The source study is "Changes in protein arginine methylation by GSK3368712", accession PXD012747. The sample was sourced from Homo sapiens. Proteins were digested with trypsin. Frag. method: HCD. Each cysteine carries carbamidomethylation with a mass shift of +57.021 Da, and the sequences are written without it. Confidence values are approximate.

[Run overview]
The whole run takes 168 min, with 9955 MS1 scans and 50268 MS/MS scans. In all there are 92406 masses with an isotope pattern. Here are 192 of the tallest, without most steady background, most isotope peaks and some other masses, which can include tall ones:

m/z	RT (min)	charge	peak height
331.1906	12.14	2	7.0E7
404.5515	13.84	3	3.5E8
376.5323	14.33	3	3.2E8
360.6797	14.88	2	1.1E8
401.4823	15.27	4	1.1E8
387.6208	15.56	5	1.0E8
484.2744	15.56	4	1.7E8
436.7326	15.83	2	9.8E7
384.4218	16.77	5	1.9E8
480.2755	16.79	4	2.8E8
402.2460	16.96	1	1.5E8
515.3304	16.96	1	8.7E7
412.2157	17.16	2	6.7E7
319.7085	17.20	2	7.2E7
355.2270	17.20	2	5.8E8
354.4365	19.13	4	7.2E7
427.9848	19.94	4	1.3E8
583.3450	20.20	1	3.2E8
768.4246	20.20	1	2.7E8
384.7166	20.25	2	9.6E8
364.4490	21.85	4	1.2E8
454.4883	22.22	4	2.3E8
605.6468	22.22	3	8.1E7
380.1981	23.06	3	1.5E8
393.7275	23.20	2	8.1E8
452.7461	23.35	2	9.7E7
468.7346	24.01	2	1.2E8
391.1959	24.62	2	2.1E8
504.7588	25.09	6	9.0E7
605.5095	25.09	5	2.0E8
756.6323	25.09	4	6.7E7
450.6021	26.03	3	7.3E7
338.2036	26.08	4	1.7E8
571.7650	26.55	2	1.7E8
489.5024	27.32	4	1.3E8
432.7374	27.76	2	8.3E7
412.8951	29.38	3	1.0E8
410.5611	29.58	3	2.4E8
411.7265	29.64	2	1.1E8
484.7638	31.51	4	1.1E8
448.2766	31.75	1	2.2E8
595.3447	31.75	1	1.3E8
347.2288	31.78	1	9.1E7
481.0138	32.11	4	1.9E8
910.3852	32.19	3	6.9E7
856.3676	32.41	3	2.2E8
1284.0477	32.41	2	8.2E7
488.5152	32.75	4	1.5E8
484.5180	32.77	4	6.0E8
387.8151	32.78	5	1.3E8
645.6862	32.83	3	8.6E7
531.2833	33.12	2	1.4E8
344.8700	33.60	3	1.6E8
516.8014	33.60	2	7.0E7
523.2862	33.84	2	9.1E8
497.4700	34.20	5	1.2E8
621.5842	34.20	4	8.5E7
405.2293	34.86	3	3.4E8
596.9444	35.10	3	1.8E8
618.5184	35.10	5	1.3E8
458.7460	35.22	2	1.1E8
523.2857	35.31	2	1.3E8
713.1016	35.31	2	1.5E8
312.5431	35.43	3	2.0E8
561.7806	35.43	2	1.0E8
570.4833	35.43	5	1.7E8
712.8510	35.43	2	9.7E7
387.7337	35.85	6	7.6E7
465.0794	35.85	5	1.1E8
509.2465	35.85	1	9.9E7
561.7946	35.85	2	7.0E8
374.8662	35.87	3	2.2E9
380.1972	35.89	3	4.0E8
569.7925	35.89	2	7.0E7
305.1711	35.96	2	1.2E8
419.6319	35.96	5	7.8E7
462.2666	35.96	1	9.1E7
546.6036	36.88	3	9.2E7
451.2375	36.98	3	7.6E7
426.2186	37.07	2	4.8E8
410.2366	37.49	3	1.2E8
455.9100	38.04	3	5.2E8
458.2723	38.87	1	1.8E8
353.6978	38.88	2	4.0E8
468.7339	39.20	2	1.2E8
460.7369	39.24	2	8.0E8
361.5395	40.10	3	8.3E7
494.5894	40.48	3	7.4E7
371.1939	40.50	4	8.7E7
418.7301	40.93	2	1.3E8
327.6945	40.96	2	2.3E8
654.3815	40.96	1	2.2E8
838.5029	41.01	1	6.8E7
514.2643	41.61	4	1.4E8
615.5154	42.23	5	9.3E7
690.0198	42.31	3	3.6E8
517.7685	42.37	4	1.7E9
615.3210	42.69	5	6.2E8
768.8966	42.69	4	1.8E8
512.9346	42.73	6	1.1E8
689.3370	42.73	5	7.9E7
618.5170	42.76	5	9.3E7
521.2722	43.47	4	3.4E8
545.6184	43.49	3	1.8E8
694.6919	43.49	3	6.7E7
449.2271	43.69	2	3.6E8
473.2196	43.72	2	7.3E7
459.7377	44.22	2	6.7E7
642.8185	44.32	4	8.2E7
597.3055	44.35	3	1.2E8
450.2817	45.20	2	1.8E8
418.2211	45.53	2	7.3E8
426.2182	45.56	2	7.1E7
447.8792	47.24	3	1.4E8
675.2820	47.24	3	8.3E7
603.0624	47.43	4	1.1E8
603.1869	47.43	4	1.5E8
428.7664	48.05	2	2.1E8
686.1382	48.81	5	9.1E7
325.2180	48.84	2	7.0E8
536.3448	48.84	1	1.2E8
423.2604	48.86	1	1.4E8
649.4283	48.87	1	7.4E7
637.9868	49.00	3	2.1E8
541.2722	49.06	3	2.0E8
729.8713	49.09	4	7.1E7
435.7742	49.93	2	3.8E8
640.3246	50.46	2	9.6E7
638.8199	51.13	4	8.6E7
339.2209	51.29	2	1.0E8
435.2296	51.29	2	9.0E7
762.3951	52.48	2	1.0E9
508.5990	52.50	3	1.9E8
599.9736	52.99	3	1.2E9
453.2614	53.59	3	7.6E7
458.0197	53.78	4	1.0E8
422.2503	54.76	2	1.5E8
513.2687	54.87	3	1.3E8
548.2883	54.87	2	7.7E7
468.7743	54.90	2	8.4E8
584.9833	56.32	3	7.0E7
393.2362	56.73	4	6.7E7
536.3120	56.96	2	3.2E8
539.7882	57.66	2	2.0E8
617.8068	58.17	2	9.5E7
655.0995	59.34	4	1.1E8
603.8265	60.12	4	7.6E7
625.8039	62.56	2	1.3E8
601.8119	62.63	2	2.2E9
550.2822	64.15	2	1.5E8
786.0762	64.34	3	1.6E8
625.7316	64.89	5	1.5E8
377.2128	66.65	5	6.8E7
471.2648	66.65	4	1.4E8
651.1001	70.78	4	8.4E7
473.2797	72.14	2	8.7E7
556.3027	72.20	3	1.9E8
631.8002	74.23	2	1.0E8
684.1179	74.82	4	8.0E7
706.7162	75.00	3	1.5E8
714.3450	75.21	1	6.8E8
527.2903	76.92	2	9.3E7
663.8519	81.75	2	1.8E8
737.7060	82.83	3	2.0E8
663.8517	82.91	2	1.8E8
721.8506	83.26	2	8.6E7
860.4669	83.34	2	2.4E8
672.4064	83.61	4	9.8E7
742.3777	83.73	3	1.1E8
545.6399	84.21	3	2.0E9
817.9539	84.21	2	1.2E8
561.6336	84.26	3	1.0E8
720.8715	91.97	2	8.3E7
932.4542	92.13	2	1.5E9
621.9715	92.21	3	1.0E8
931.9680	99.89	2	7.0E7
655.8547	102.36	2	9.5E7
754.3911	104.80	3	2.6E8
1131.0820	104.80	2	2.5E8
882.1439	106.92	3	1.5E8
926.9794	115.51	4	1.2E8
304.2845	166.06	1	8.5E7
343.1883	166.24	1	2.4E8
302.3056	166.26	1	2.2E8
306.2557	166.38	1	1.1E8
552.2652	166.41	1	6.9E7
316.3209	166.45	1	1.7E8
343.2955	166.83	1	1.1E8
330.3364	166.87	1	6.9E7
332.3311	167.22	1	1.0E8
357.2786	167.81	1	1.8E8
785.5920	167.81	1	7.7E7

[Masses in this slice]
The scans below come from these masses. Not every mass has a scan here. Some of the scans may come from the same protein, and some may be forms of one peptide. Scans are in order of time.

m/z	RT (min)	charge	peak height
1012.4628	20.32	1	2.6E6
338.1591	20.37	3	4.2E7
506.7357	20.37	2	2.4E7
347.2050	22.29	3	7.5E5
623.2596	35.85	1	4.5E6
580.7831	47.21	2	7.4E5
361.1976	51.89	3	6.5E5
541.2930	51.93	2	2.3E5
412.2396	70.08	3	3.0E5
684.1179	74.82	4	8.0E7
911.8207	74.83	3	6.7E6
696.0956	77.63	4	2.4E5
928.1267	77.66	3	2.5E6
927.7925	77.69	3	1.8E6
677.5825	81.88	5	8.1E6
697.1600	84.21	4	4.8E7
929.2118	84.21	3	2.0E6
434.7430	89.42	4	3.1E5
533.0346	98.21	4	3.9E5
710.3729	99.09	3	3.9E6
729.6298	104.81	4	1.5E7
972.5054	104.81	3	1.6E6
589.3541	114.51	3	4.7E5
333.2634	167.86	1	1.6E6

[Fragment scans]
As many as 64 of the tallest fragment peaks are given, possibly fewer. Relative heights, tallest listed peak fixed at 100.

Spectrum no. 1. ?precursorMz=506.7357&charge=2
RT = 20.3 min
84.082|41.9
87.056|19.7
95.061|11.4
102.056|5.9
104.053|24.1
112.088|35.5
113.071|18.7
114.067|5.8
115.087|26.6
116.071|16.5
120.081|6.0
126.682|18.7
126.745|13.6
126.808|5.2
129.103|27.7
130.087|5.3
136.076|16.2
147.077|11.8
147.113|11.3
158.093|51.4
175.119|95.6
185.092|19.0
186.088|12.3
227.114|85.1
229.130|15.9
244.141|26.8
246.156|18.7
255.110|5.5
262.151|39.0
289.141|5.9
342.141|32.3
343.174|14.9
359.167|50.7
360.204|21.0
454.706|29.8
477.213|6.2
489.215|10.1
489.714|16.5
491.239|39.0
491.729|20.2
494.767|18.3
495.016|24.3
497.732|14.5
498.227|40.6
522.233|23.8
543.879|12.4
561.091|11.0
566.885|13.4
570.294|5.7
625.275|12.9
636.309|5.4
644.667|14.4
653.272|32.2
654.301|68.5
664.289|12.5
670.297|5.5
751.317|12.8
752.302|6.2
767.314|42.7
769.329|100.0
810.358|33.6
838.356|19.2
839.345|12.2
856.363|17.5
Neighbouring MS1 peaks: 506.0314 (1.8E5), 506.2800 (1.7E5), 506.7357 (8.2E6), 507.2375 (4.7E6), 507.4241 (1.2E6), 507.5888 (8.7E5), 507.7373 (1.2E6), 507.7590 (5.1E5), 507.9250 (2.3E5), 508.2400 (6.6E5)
Annotated peaks: 175.119 = y1 +R; 246.156 = y2 +A; 491.239 = y4 +MN; 654.301 = y5 +Y; 769.329 = y6 +D; 244.141 = b2 +SR; 359.167 = b3 +D; 522.233 = b4 +Y; 653.272 = b5 +M; 767.314 = b6 +N; 838.356 = b7 +A; 158.093 = y1-NH3; 229.130 = y2-NH3; 343.174 = y3-NH3; 751.317 = y6-H2O; 752.302 = y6-NH3; 454.706 = y7-NH3++; 227.114 = b2-NH3; 342.141 = b3-NH3; 625.275 = a5; 810.358 = a7; 497.732 = p-H2O++; 498.227 = p-NH3++; 186.088 = int(NA); 87.056 = imm N; 104.053 = imm M; 112.088 = imm R-NH3; 136.076 = imm Y
Candidates:
1. SRDYMNAR (99%)
Source protein: Cleavage stimulation factor subunit 3 (CSTF3, Q12996)

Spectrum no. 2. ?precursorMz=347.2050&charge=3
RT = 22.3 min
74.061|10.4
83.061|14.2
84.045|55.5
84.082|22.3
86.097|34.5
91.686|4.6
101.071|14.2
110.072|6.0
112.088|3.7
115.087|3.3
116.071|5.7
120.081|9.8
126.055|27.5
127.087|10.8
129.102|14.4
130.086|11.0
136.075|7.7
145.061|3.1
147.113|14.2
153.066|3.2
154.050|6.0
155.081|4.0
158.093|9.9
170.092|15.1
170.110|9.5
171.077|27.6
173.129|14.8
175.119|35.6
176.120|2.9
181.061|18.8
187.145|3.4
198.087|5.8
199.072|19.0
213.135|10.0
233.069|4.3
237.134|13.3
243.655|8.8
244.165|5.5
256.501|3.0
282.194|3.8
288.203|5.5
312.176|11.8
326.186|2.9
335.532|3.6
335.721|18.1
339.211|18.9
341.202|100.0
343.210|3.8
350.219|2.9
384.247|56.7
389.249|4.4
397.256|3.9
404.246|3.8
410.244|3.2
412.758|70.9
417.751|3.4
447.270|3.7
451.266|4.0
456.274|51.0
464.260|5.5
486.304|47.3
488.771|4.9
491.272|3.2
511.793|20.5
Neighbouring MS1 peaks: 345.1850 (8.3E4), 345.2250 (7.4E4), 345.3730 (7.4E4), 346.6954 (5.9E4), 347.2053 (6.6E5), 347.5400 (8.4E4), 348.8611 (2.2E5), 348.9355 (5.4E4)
Annotated peaks: 175.119 = y1 +R; 288.203 = y2 +L; 389.249 = y3 +T; 486.304 = y4 +P; 243.655 = y4++; 335.721 = y5++ +R(me2); 384.247 = y6++ +P; 256.501 = y6+++; 412.758 = y7++ +G; 456.274 = y8++ +S; 326.186 = b6++; 158.093 = y1-NH3; 404.246 = y7-NH3++; 447.270 = y8-H2O++; 198.087 = b2-H2O; 199.072 = b2-NH3; 101.071 = a1; 341.202 = p-H2O+++; 127.087 = int(GP-CO); 145.061 = int(SG); 155.081 = int(GP); 282.194 = int(PR(me2)); 339.211 = int(GPR(me2)); 74.061 = imm T; 84.045 = imm Q-NH3; 86.097 = imm L/I; 112.088 = imm R-NH3; 176.120 = y1 isotope
Candidates:
1. QSGPR(me2)PTLR (90%)
Source protein: Isoform 2 of Polyadenylate-binding protein 4 (PABPC4, Q13310-2) (or a close relative)

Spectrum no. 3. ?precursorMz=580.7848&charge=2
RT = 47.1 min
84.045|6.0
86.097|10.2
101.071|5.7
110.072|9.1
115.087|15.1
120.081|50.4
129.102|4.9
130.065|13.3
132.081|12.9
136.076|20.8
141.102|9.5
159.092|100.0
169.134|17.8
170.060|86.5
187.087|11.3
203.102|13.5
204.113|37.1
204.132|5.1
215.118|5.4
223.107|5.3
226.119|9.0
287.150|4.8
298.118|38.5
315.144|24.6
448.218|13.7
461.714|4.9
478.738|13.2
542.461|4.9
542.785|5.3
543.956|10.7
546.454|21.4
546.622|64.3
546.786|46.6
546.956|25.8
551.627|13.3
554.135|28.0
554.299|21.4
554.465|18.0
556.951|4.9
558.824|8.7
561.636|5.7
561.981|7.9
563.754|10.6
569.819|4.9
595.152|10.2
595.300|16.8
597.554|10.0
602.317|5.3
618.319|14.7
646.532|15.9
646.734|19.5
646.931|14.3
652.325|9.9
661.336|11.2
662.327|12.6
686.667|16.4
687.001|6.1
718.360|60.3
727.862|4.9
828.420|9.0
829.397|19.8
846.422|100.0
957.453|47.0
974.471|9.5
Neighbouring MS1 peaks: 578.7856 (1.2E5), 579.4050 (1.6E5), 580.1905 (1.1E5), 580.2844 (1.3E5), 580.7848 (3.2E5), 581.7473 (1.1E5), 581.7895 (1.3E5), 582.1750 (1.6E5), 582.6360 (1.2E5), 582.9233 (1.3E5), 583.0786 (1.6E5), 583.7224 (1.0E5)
Annotated peaks: 223.107 = y2 +GF; 448.218 = y4 +PQ; 661.336 = y6 +GR; 718.360 = y7 +G; 846.422 = y8 +Q; 974.471 = y9 +Q; 315.144 = b2 +WQ; 829.397 = y8-NH3; 957.453 = y9-NH3; 298.118 = b2-NH3; 287.150 = a2; 84.045 = imm Q-NH3; 101.071 = imm Q; 120.081 = imm F; 159.092 = imm W
Candidates:
1. WQQGGRPQGF (99%)
Source protein: Isoform 2 of Polyadenylate-binding protein 4 (PABPC4, Q13310-2) (or a close relative)

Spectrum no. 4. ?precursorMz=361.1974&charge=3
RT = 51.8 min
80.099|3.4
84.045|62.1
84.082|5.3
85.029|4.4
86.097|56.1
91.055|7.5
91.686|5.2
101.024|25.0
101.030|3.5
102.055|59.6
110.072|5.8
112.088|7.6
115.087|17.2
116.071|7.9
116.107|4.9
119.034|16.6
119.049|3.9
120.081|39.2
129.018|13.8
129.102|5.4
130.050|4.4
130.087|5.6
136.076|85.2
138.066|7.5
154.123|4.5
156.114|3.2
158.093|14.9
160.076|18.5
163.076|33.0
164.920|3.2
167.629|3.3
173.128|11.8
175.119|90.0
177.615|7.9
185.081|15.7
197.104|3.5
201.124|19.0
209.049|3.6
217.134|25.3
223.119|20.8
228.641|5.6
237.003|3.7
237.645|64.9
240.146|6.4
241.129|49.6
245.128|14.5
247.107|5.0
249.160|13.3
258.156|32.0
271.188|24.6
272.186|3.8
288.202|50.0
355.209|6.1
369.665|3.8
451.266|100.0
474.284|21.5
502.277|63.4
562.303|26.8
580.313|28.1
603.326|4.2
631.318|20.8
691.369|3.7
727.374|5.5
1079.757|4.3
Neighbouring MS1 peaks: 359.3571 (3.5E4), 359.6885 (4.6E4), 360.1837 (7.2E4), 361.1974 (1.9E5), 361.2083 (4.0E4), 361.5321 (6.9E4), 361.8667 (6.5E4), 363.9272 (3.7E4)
Annotated peaks: 175.119 = y1 +R; 288.202 = y2 +L; 451.266 = y3 +Y; 580.313 = y4 +E; 727.374 = y5 +F; 258.156 = b2 +TR; 355.209 = b3 +P; 502.277 = b4 +F; 631.318 = b5 +E; 158.093 = y1-NH3; 562.303 = y4-H2O; 240.146 = b2-H2O; 241.129 = b2-NH3; 474.284 = a4; 603.326 = a5; 217.134 = int(PF-CO); 245.128 = int(PF); 84.045 = imm E-H2O; 86.097 = imm L/I; 102.055 = imm E; 112.088 = imm R-NH3; 120.081 = imm F; 136.076 = imm Y
Candidates:
1. TRPFEYLR (99%)
Source protein: CCR4-NOT transcription complex subunit 9 (CNOT9, Q92600)

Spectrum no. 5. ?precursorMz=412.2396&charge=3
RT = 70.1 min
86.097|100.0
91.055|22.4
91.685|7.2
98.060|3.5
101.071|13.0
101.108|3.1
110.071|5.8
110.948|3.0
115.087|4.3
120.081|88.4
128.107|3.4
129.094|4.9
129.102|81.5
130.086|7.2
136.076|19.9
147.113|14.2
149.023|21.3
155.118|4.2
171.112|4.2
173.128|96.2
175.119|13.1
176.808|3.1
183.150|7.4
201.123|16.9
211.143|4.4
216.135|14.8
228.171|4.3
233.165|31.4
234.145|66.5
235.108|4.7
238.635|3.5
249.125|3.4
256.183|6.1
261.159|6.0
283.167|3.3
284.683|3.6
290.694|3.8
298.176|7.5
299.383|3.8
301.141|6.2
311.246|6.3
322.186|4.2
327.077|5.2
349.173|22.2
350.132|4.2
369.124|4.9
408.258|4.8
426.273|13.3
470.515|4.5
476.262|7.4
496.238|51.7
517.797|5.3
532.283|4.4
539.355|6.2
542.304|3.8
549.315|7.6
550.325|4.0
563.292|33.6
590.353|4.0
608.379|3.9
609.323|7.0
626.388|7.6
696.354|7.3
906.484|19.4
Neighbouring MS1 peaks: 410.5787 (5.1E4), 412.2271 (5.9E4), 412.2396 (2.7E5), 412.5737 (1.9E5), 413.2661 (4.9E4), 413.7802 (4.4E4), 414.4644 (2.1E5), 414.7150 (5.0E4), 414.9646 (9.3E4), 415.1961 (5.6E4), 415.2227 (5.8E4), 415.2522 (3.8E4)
Annotated peaks: 147.113 = y1 +K; 234.145 = y2 +S; 349.173 = y3 +D; 496.238 = y4 +F; 609.323 = y5 +L; 696.354 = y6 +S; 906.484 = y8 +PL; 517.797 = y9++ +K; 201.123 = b2 +TV; 426.273 = b4 +KP; 539.355 = b5 +L; 626.388 = b6 +S; 129.102 = y1-H2O; 130.086 = y1-NH3; 216.135 = y2-H2O; 408.258 = b4-H2O; 608.379 = b6-H2O; 173.128 = a2; 183.150 = int(PL-CO); 211.143 = int(PL); 228.171 = int(VK); 233.165 = int(LF-CO); 261.159 = int(LF); 298.176 = int(PLS); 350.132 = int(FDS); 86.097 = imm L/I; 101.108 = imm K; 120.081 = imm F
Candidates:
1. TVKPLSLFDSK (99%)
Source protein: Rab3 GTPase-activating protein non-catalytic subunit (RAB3GAP2, Q9H2M9)

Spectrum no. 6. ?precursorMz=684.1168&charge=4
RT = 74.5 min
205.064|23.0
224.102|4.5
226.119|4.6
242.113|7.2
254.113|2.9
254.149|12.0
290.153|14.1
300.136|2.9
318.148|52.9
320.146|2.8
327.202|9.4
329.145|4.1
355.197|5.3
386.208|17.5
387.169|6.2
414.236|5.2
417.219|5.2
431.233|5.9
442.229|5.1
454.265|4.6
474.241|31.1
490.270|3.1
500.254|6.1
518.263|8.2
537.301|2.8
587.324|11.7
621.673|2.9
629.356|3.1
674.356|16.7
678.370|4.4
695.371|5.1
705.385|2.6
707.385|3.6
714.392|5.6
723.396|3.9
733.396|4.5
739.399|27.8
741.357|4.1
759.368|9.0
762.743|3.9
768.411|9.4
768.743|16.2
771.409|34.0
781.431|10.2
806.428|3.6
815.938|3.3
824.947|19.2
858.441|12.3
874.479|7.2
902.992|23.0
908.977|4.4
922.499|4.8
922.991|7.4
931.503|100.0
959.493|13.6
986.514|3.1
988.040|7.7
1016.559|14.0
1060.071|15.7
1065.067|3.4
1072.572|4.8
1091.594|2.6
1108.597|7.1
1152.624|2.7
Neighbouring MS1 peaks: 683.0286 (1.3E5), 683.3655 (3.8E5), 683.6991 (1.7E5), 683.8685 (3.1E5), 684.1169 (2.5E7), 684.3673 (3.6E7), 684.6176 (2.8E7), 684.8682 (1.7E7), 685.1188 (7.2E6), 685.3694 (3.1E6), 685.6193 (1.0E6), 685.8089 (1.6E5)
Annotated peaks: 417.219 = y4; 474.241 = y5 +G; 587.324 = y6 +L; 674.356 = y7 +S; 771.409 = y8 +P; 386.208 = y8++; 858.441 = y9 +S; 959.493 = y10 +T; 1072.572 = y11 +L; 781.431 = y15++; 824.947 = y16++ +S; 874.479 = y17++ +V; 902.992 = y18++ +G; 931.503 = y19++ +G; 988.040 = y20++ +I; 1016.559 = y21++ +G; 1060.071 = y22++ +S; 1108.597 = y23++ +P; 739.399 = y23+++; 768.411 = y24+++ +S; 205.064 = b2 +M(ox)G; 318.148 = b3 +L; 431.233 = b4 +L; 518.263 = b5 +S; 759.368 = b8 +PSG; 815.938 = y16-H2O++; 922.499 = y19-H2O++; 922.991 = y19-NH3++; 254.149 = b3-CH4SO; 300.136 = b3-H2O; 454.265 = b5-CH4SO; 500.254 = b5-H2O; 695.371 = b8-CH4SO; 741.357 = b8-H2O; 1065.067 = b22-H2O++; 290.153 = a3; 490.270 = a5; 224.102 = int(PSG-H2O); 242.113 = int(PSG); 327.202 = int(IGGV); 329.145 = int(SPSG); 355.197 = int(PSGI); 768.743 = y24+++ isotope
Candidates:
1. M(ox)GLLSPSGIGGVSPR(me2)HALTSPSLGGQGR (85%)
Source protein: Protein Smaug homolog 2 (SAMD4B, Q5PRF9)

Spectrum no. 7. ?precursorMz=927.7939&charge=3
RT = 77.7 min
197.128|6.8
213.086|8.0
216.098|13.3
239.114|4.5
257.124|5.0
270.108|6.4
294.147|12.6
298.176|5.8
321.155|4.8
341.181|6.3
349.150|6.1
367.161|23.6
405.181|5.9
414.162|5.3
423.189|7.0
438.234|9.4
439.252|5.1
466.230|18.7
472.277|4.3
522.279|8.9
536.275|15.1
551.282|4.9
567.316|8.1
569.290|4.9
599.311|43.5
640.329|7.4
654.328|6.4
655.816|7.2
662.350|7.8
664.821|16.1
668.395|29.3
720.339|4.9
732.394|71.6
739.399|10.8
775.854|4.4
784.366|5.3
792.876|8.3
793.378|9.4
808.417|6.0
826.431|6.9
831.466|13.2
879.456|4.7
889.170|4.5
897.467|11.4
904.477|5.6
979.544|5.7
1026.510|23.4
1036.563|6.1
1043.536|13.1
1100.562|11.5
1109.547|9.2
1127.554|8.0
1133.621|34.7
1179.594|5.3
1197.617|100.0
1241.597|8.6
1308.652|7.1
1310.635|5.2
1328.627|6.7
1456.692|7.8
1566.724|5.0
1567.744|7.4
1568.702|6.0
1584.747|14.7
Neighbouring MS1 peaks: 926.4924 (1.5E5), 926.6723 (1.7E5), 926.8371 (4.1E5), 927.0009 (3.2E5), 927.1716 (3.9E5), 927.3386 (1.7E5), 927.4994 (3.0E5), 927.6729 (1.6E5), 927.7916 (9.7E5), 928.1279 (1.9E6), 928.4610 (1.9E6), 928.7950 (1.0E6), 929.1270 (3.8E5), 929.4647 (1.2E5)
Annotated peaks: 294.147 = y2 +M(ox)K; 423.189 = y3 +E; 536.275 = y4 +L; 732.394 = y6 +PV; 831.466 = y7 +V; 1043.536 = y9 +PD; 522.279 = y9++; 1100.562 = y10 +G; 1197.617 = y11 +P; 599.311 = y11++; 197.128 = b2 +VP; 298.176 = b3 +T; 569.290 = b6 +PSS; 739.399 = b8 +VA; 826.431 = b9 +S; 897.467 = b10 +A; 1026.510 = b11 +E; 1127.554 = b12 +T; 1241.597 = b13 +N; 1328.627 = b14 +S; 1456.692 = b15 +Q; 1584.747 = b16 +Q; 405.181 = y3-H2O; 472.277 = y4-CH4SO; 668.395 = y6-CH4SO; 979.544 = y9-CH4SO; 1036.563 = y10-CH4SO; 1133.621 = y11-CH4SO; 1179.594 = y11-H2O; 567.316 = y11-CH4SO++; 1308.652 = y12-NH3; 654.328 = y12-H2O++; 551.282 = b6-H2O; 808.417 = b9-H2O; 879.456 = b10-H2O; 1109.547 = b12-H2O; 1566.724 = b16-H2O; 213.086 = int(PD); 216.098 = int(TN); 257.124 = int(QQ); 270.108 = int(GPD); 367.161 = int(PGPD); 439.252 = int(PVLE); 466.230 = int(PGPDV)
Candidates:
1. VPTPSSVASAETNSQQPGPDVPVLEM(ox)K (95%)
Source protein: CREB-binding protein (CREBBP, Q92793)

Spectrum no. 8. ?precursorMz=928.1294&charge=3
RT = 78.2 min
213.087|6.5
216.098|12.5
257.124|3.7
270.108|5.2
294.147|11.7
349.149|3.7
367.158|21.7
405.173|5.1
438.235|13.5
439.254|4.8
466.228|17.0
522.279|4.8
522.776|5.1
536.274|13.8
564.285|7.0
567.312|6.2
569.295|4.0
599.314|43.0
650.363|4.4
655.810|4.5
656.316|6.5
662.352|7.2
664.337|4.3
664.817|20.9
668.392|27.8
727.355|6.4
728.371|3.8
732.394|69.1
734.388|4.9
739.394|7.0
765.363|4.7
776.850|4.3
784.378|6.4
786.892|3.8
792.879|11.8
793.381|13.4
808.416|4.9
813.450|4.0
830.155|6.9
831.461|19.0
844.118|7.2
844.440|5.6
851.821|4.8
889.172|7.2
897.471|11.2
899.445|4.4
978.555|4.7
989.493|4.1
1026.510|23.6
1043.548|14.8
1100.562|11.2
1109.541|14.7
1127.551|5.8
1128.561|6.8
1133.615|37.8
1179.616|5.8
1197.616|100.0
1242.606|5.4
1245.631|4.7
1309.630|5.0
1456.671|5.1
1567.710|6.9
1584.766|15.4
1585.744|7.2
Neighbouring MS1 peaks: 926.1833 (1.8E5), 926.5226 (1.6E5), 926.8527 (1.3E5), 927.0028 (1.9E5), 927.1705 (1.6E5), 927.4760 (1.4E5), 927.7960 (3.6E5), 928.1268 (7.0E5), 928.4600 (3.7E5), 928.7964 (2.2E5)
Annotated peaks: 294.147 = y2 +M(ox)K; 536.274 = y4 +LE; 732.394 = y6 +PV; 831.461 = y7 +V; 1043.548 = y9 +PD; 522.279 = y9++; 1100.562 = y10 +G; 1197.616 = y11 +P; 599.314 = y11++; 1242.606 = y24++; 569.295 = b6; 739.394 = b8 +VA; 897.471 = b10 +SA; 1026.510 = b11 +E; 1127.551 = b12 +T; 1456.671 = b15 +NSQ; 1584.766 = b16 +Q; 405.173 = y3-H2O; 813.450 = y7-H2O; 1133.615 = y11-CH4SO; 1179.616 = y11-H2O; 567.312 = y11-CH4SO++; 650.363 = b7-H2O; 808.416 = b9-H2O; 1109.541 = b12-H2O; 1567.710 = b16-NH3; 213.087 = int(PD); 216.098 = int(TN); 257.124 = int(QQ); 270.108 = int(GPD); 367.158 = int(PGPD); 439.254 = int(PVLE); 466.228 = int(PGPDV); 522.776 = y9++ isotope; 1128.561 = b12 isotope
Candidates:
1. VPTPSSVASAETNSQQPGPDVPVLEM(ox)K selected as M+1 (99%)
Source protein: CREB-binding protein (CREBBP, Q92793)

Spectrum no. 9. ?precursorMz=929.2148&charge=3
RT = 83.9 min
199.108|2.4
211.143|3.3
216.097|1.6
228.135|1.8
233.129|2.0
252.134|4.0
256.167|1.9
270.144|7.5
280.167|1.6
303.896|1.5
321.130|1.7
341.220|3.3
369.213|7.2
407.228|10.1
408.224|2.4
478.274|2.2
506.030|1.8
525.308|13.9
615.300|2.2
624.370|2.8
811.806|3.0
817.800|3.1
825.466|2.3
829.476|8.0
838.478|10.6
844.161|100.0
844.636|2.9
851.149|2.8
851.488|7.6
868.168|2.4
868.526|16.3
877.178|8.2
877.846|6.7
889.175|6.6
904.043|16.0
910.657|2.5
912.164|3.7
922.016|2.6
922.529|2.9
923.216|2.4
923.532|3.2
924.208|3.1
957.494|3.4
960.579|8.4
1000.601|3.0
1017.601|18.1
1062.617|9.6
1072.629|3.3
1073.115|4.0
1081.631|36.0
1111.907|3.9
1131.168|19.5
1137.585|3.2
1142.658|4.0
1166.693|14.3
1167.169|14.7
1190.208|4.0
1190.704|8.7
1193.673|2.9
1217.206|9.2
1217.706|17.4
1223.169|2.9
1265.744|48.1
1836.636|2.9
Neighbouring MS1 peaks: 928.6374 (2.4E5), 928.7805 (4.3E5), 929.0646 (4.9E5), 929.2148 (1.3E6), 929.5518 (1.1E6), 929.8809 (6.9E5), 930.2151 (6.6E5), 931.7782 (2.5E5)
Annotated peaks: 407.228 = y3 +PYK; 478.274 = y4 +A; 1000.601 = y9; 1142.658 = y11 +AA; 868.526 = y17++; 904.043 = y18++ +A; 960.579 = y19++ +L; 1017.601 = y20++ +N; 1081.631 = y21++ +Q; 1131.168 = y22++ +V; 1166.693 = y23++ +A; 1217.206 = y24++ +T; 1265.744 = y25++ +P; 844.161 = y25+++; 256.167 = b3 +VGV; 525.308 = b6 +PTA; 624.370 = b7 +V; 1190.208 = b25++; 1073.115 = y21-NH3++; 923.216 = p-H2O+++; 923.532 = p-NH3+++; 199.108 = int(PT); 228.135 = int(VQ); 252.134 = int(PTA-H2O); 270.144 = int(PTA); 369.213 = int(VPTA); 1190.704 = b25++ isotope; 1217.706 = y24++ isotope
Candidates:
1. VGVPTAVQNLAPR(me2)AAVAAAAPR(me2)AVAPYK (35%)
Source protein: Isoform 2 of Polyadenylate-binding protein 4 (PABPC4, Q13310-2), if the peptide is right

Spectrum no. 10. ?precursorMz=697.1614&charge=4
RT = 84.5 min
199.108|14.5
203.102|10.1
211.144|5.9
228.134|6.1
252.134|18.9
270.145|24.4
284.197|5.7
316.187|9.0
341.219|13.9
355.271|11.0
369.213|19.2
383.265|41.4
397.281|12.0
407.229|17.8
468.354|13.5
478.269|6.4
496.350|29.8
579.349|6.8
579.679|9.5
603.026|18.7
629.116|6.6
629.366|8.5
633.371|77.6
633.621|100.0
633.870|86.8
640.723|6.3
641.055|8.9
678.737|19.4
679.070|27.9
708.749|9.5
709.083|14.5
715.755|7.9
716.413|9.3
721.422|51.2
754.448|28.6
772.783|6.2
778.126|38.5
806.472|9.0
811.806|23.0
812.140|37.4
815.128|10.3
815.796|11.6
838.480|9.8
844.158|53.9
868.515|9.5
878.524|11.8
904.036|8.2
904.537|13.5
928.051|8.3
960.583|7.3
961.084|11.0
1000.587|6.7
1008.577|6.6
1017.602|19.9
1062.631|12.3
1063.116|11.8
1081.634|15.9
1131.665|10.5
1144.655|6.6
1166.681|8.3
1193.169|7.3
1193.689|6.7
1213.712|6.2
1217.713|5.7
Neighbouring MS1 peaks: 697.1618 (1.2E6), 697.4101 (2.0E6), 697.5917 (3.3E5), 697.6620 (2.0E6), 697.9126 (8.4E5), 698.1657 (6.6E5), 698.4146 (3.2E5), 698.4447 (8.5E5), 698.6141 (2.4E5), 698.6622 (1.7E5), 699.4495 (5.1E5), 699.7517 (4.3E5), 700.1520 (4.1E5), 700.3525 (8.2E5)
Annotated peaks: 407.229 = y3 +PYK; 478.269 = y4 +A; 1000.587 = y9; 1213.712 = y12 +AAA; 868.515 = y17++; 579.349 = y17+++; 904.036 = y18++ +A; 603.026 = y18+++; 960.583 = y19++ +L; 640.723 = y19+++; 1017.602 = y20++ +N; 678.737 = y20+++; 1081.634 = y21++ +Q; 721.422 = y21+++; 754.448 = y22+++ +V; 1166.681 = y23++ +A; 778.126 = y23+++; 811.806 = y24+++ +T; 844.158 = y25+++ +P; 633.371 = y25++++; 252.134 = int(PTA-H2O); 270.145 = int(PTA); 369.213 = int(VPTA); 579.679 = y17+++ isotope; 633.621 = y25++++ isotope; 633.870 = y25++++ 2nd isotope; 641.055 = y19+++ isotope; 679.070 = y20+++ isotope; 812.140 = y24+++ isotope; 904.537 = y18++ isotope; 961.084 = y19++ isotope
Candidates:
1. VGVPTAVQNLAPR(me2)AAVAAAAPR(me2)AVAPYK (35%)
Source protein: Isoform 2 of Polyadenylate-binding protein 4 (PABPC4, Q13310-2), if the peptide is right

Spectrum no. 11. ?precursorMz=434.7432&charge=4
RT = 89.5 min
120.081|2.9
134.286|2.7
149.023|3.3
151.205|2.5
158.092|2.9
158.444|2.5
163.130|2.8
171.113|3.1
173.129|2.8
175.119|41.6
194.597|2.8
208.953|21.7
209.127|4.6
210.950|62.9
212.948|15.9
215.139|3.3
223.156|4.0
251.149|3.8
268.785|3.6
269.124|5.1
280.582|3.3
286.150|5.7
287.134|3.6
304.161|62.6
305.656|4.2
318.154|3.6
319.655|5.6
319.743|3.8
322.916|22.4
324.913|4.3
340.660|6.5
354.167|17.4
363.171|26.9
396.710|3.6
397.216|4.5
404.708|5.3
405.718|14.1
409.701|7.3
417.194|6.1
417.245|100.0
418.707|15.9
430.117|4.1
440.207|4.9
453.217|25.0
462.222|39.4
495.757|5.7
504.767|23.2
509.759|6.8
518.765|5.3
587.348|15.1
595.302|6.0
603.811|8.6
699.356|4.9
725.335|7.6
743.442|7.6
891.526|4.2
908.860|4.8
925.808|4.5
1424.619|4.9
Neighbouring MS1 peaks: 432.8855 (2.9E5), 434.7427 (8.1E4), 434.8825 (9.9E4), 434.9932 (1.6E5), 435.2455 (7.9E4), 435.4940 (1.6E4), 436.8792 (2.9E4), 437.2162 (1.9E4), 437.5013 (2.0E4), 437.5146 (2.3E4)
Annotated peaks: 175.119 = y1 +R; 304.161 = y2 +E; 417.245 = y3 +L; 209.127 = y3++; 587.348 = y5 +GL; 699.356 = b6; 418.707 = b7++ +H; 462.222 = b8++ +S; 518.765 = b9++ +I; 603.811 = b11++ +LG; 158.092 = y1-NH3; 286.150 = y2-H2O; 287.134 = y2-NH3; 318.154 = b3-H2O; 409.701 = b7-H2O++; 453.217 = b8-H2O++; 509.759 = b9-H2O++; 171.113 = a2; 223.156 = int(HL-CO); 251.149 = int(HL)
Candidates:
1. TPHLYSHSILGLLER (99%)
Source protein: Mitogen-activated protein kinase kinase kinase kinase 1 (MAP4K1, Q92918)

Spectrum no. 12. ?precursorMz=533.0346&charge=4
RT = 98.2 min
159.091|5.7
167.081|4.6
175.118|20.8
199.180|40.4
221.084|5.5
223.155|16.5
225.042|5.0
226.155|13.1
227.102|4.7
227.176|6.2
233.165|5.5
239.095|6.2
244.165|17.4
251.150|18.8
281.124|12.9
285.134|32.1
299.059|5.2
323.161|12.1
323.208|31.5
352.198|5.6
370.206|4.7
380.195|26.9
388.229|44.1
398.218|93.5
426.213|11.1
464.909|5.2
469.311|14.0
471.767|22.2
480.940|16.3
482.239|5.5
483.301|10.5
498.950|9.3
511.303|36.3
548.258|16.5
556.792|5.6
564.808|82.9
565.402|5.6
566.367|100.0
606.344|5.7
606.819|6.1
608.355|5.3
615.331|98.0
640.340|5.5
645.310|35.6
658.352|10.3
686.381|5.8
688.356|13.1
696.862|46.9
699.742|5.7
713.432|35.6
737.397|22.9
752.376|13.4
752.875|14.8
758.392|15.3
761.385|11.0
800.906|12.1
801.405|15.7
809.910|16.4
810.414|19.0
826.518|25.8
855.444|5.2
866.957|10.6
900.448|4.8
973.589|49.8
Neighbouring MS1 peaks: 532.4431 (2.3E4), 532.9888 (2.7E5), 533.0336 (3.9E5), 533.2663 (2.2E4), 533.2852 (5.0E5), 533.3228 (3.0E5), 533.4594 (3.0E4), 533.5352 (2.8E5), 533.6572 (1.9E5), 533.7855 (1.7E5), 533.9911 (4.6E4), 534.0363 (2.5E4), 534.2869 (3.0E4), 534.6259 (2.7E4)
Annotated peaks: 175.118 = y1 +R; 388.229 = y4 +GGV; 548.258 = y5 +C; 645.310 = y6 +P; 323.161 = y6++; 758.392 = y7 +L; 471.767 = y8++ +R(me2); 564.808 = y9++ +W; 615.331 = y10++ +T; 696.862 = y11++ +Y; 464.909 = y11+++; 761.385 = y12++ +E; 809.910 = y13++ +P; 398.218 = b3 +LFH; 511.303 = b4 +L; 608.355 = b5 +P; 737.397 = b6 +E; 606.819 = y10-NH3++; 688.356 = y11-NH3++; 752.376 = y12-H2O++; 752.875 = y12-NH3++; 800.906 = y13-H2O++; 801.405 = y13-NH3++; 233.165 = a2; 223.155 = int(HL-CO); 227.102 = int(PE); 251.150 = int(HL); 285.134 = int(FH); 159.091 = imm W; 810.414 = y13++ isotope
Candidates:
1. LFHLPEYTWR(me2)LPCGGVR (90%)
Source protein: TNFAIP3-interacting protein 1 (TNIP1, Q15025)

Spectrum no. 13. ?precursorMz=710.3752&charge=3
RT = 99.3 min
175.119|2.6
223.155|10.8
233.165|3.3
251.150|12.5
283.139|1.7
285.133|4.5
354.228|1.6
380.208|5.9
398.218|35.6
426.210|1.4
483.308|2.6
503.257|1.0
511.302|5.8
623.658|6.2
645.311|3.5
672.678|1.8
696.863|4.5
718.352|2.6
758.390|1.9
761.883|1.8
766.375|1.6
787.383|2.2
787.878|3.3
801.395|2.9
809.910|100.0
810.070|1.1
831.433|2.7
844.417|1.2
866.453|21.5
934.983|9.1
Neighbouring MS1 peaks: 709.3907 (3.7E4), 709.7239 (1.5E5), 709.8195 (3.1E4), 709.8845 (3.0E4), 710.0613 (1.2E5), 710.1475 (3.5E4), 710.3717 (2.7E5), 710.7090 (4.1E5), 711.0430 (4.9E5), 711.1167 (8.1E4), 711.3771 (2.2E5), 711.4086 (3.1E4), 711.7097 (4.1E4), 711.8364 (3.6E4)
Annotated peaks: 175.119 = y1 +R; 645.311 = y6; 758.390 = y7 +L; 696.863 = y11++; 809.910 = y13++ +PE; 866.453 = y14++ +L; 934.983 = y15++ +H; 623.658 = y15+++; 672.678 = y16+++ +F; 398.218 = b3 +LFH; 511.302 = b4 +L; 801.395 = y13-NH3++; 380.208 = b3-H2O; 233.165 = a2; 483.308 = a4; 223.155 = int(HL-CO); 251.150 = int(HL); 285.133 = int(FH)
Candidates:
1. LFHLPEYTWR(me2)LPCGGVR (35%)
Source protein: TNFAIP3-interacting protein 1 (TNIP1, Q15025), if the peptide is right

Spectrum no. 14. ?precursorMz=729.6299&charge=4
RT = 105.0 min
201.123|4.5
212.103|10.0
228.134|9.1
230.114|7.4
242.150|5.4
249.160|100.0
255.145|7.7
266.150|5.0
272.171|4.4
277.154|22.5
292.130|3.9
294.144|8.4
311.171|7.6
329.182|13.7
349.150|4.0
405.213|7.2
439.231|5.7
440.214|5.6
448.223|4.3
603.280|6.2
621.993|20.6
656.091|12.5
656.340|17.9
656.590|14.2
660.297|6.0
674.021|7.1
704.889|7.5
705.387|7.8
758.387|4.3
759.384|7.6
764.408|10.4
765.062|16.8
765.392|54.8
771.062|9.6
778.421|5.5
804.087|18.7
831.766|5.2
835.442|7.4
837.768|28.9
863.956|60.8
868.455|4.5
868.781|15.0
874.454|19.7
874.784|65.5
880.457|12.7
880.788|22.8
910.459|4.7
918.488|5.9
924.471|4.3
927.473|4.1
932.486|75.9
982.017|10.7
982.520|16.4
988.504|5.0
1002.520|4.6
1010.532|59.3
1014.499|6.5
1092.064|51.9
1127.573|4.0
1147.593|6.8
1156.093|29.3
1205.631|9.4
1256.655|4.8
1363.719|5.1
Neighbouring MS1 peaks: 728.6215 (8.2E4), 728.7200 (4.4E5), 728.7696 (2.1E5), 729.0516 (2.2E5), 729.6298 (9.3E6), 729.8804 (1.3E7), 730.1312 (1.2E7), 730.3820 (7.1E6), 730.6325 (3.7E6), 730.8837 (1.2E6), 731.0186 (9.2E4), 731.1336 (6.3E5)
Annotated peaks: 272.171 = y2 +PR; 764.408 = y6; 927.473 = y7 +Y; 1014.499 = y8 +S; 704.889 = y11++ +PR(me2)L; 778.421 = y12++ +F; 835.442 = y13++ +N; 863.956 = y14++ +G; 932.486 = y15++ +H; 621.993 = y15+++; 982.017 = y16++ +V; 1010.532 = y17++ +G; 674.021 = y17+++; 1092.064 = y18++ +Y; 1156.093 = y19++ +Q; 771.062 = y19+++; 1205.631 = y20++ +V; 804.087 = y20+++; 837.768 = y21+++ +T; 880.457 = y22+++ +Q; 277.154 = b2 +YL; 405.213 = b3 +Q; 255.145 = y2-NH3; 249.160 = a2; 201.123 = int(TV); 212.103 = int(QT-H2O); 228.134 = int(VQ); 230.114 = int(QT); 242.150 = int(LQ); 292.130 = int(QY); 311.171 = int(QTV-H2O); 329.182 = int(QTV); 349.150 = int(QYG); 705.387 = y11++ isotope; 880.788 = y22+++ isotope; 982.520 = y16++ isotope
Candidates:
1. YLQTVQYGVHGNFPR(me2)LSYPTFFPR (85%)
Source protein: Helicase-like transcription factor (HLTF, Q14527)

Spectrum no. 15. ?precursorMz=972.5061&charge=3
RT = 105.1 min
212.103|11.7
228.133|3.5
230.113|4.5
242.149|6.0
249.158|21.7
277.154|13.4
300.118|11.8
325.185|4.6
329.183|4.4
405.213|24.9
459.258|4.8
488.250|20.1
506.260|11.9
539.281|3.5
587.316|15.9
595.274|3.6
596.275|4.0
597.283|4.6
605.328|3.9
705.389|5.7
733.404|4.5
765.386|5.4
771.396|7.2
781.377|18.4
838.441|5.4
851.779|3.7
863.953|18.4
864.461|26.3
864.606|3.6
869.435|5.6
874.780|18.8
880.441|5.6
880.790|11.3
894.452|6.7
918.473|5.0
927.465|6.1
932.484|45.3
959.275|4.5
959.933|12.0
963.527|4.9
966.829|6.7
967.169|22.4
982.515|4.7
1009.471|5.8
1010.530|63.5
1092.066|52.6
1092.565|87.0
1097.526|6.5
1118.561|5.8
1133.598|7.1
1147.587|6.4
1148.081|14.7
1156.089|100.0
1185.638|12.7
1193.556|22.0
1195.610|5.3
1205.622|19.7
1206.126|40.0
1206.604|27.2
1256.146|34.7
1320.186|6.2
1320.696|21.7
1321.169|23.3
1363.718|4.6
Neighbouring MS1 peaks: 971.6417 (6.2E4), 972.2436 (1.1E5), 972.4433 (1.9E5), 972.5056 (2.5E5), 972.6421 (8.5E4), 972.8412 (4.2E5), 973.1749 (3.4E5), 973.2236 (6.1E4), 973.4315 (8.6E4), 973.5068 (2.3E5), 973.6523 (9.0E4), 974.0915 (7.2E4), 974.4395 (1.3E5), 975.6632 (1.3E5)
Annotated peaks: 927.465 = y7; 863.953 = y14++; 932.484 = y15++ +H; 1010.530 = y17++ +GV; 1092.066 = y18++ +Y; 1156.089 = y19++ +Q; 1205.622 = y20++ +V; 1256.146 = y21++ +T; 1320.186 = y22++ +Q; 277.154 = b2 +YL; 405.213 = b3 +Q; 506.260 = b4 +T; 605.328 = b5 +V; 1147.587 = y19-NH3++; 488.250 = b4-H2O; 587.316 = b5-H2O; 249.158 = a2; 966.829 = p-NH3+++; 212.103 = int(QT-H2O); 228.133 = int(VQ); 230.113 = int(QT); 242.149 = int(LQ); 329.183 = int(QTV); 864.461 = y14++ isotope; 967.169 = p-NH3+++ isotope; 1092.565 = y18++ isotope; 1148.081 = y19-NH3++ isotope; 1206.126 = y20++ isotope
Candidates:
1. YLQTVQYGVHGNFPR(me2)LSYPTFFPR (30%)
Source protein: Helicase-like transcription factor (HLTF, Q14527), if the peptide is right

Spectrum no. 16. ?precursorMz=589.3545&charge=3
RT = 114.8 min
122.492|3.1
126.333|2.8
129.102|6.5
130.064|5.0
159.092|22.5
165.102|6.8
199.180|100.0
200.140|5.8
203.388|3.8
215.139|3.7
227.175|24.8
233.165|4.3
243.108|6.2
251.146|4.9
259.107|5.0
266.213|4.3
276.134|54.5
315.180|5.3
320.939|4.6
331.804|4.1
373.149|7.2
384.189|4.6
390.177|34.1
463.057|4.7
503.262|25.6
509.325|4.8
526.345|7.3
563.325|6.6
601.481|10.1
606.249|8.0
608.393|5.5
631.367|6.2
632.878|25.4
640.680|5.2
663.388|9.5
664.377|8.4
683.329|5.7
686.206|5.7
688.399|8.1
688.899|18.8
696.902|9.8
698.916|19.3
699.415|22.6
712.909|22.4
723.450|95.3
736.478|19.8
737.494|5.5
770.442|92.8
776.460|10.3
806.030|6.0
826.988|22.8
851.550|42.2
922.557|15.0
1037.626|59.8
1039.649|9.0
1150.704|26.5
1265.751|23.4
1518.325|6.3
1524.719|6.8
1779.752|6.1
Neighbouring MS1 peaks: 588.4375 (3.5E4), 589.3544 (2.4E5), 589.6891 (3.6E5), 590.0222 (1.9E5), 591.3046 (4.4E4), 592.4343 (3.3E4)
Annotated peaks: 215.139 = y2 +VP; 723.450 = y6; 851.550 = y7 +K; 1037.626 = y8 +W; 1150.704 = y9 +L; 632.878 = y10++ +N; 696.902 = y11++ +Q; 770.442 = y12++ +F; 826.988 = y13++ +L; 227.175 = b2 +LL; 776.460 = b12++; 688.399 = y11-NH3++; 199.180 = a2; 243.108 = int(QN); 276.134 = int(FQ); 315.180 = int(WK); 390.177 = int(FQN); 503.262 = int(LFQN); 159.092 = imm W
Candidates:
1. LLFQNLWKPR(me2)LNVP (85%)
Source protein: Eukaryotic translation initiation factor 4E type 2 (EIF4E2, O60573)

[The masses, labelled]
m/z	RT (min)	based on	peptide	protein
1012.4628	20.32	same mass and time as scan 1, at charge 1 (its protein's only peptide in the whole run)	SRDYMNAR	CSTF3 (rests on one peptide)
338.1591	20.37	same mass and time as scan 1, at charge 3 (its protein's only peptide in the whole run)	SRDYMNAR	CSTF3 (rests on one peptide)
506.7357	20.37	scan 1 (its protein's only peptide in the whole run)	SRDYMNAR	CSTF3 (rests on one peptide)
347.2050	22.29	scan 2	QSGPR(me2)PTLR	PABPC4 (or a close relative)
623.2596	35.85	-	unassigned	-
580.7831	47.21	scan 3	WQQGGRPQGF	PABPC4 (or a close relative)
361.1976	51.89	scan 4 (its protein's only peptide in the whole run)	TRPFEYLR	CNOT9 (rests on one peptide)
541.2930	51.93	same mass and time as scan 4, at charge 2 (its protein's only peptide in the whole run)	TRPFEYLR	CNOT9 (rests on one peptide)
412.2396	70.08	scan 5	TVKPLSLFDSK	RAB3GAP2
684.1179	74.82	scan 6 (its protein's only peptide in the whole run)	M(ox)GLLSPSGIGGVSPR(me2)HALTSPSLGGQGR	SAMD4B (rests on one peptide)
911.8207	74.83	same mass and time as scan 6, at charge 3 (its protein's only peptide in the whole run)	M(ox)GLLSPSGIGGVSPR(me2)HALTSPSLGGQGR	SAMD4B (rests on one peptide)
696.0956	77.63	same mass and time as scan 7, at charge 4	VPTPSSVASAETNSQQPGPDVPVLEM(ox)K	CREBBP
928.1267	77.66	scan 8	VPTPSSVASAETNSQQPGPDVPVLEM(ox)K selected as M+1	CREBBP
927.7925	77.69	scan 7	VPTPSSVASAETNSQQPGPDVPVLEM(ox)K	CREBBP
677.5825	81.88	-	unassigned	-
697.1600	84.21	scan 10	VGVPTAVQNLAPR(me2)AAVAAAAPR(me2)AVAPYK (only a guess)	PABPC4, if the peptide is right
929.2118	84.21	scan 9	VGVPTAVQNLAPR(me2)AAVAAAAPR(me2)AVAPYK (only a guess)	PABPC4, if the peptide is right
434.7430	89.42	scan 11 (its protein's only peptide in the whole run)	TPHLYSHSILGLLER	MAP4K1 (rests on one peptide)
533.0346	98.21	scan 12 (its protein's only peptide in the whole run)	LFHLPEYTWR(me2)LPCGGVR	TNIP1 (rests on one peptide)
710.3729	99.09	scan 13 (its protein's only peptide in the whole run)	LFHLPEYTWR(me2)LPCGGVR (only a guess)	TNIP1, if the peptide is right (rests on one peptide)
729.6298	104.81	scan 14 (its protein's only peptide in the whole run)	YLQTVQYGVHGNFPR(me2)LSYPTFFPR	HLTF (rests on one peptide)
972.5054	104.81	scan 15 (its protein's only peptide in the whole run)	YLQTVQYGVHGNFPR(me2)LSYPTFFPR (only a guess)	HLTF, if the peptide is right (rests on one peptide)
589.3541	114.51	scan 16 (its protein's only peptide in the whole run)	LLFQNLWKPR(me2)LNVP	EIF4E2 (rests on one peptide)
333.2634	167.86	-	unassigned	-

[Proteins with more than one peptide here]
- Scans 2 and 3: 2 peptides of Isoform 2 of Polyadenylate-binding protein 4 (PABPC4, Q13310-2). These scans cover residues 437-446 and 455-463 of its 631 residues. Each could also come from a close relative. Scans 9 and 10 may belong here too.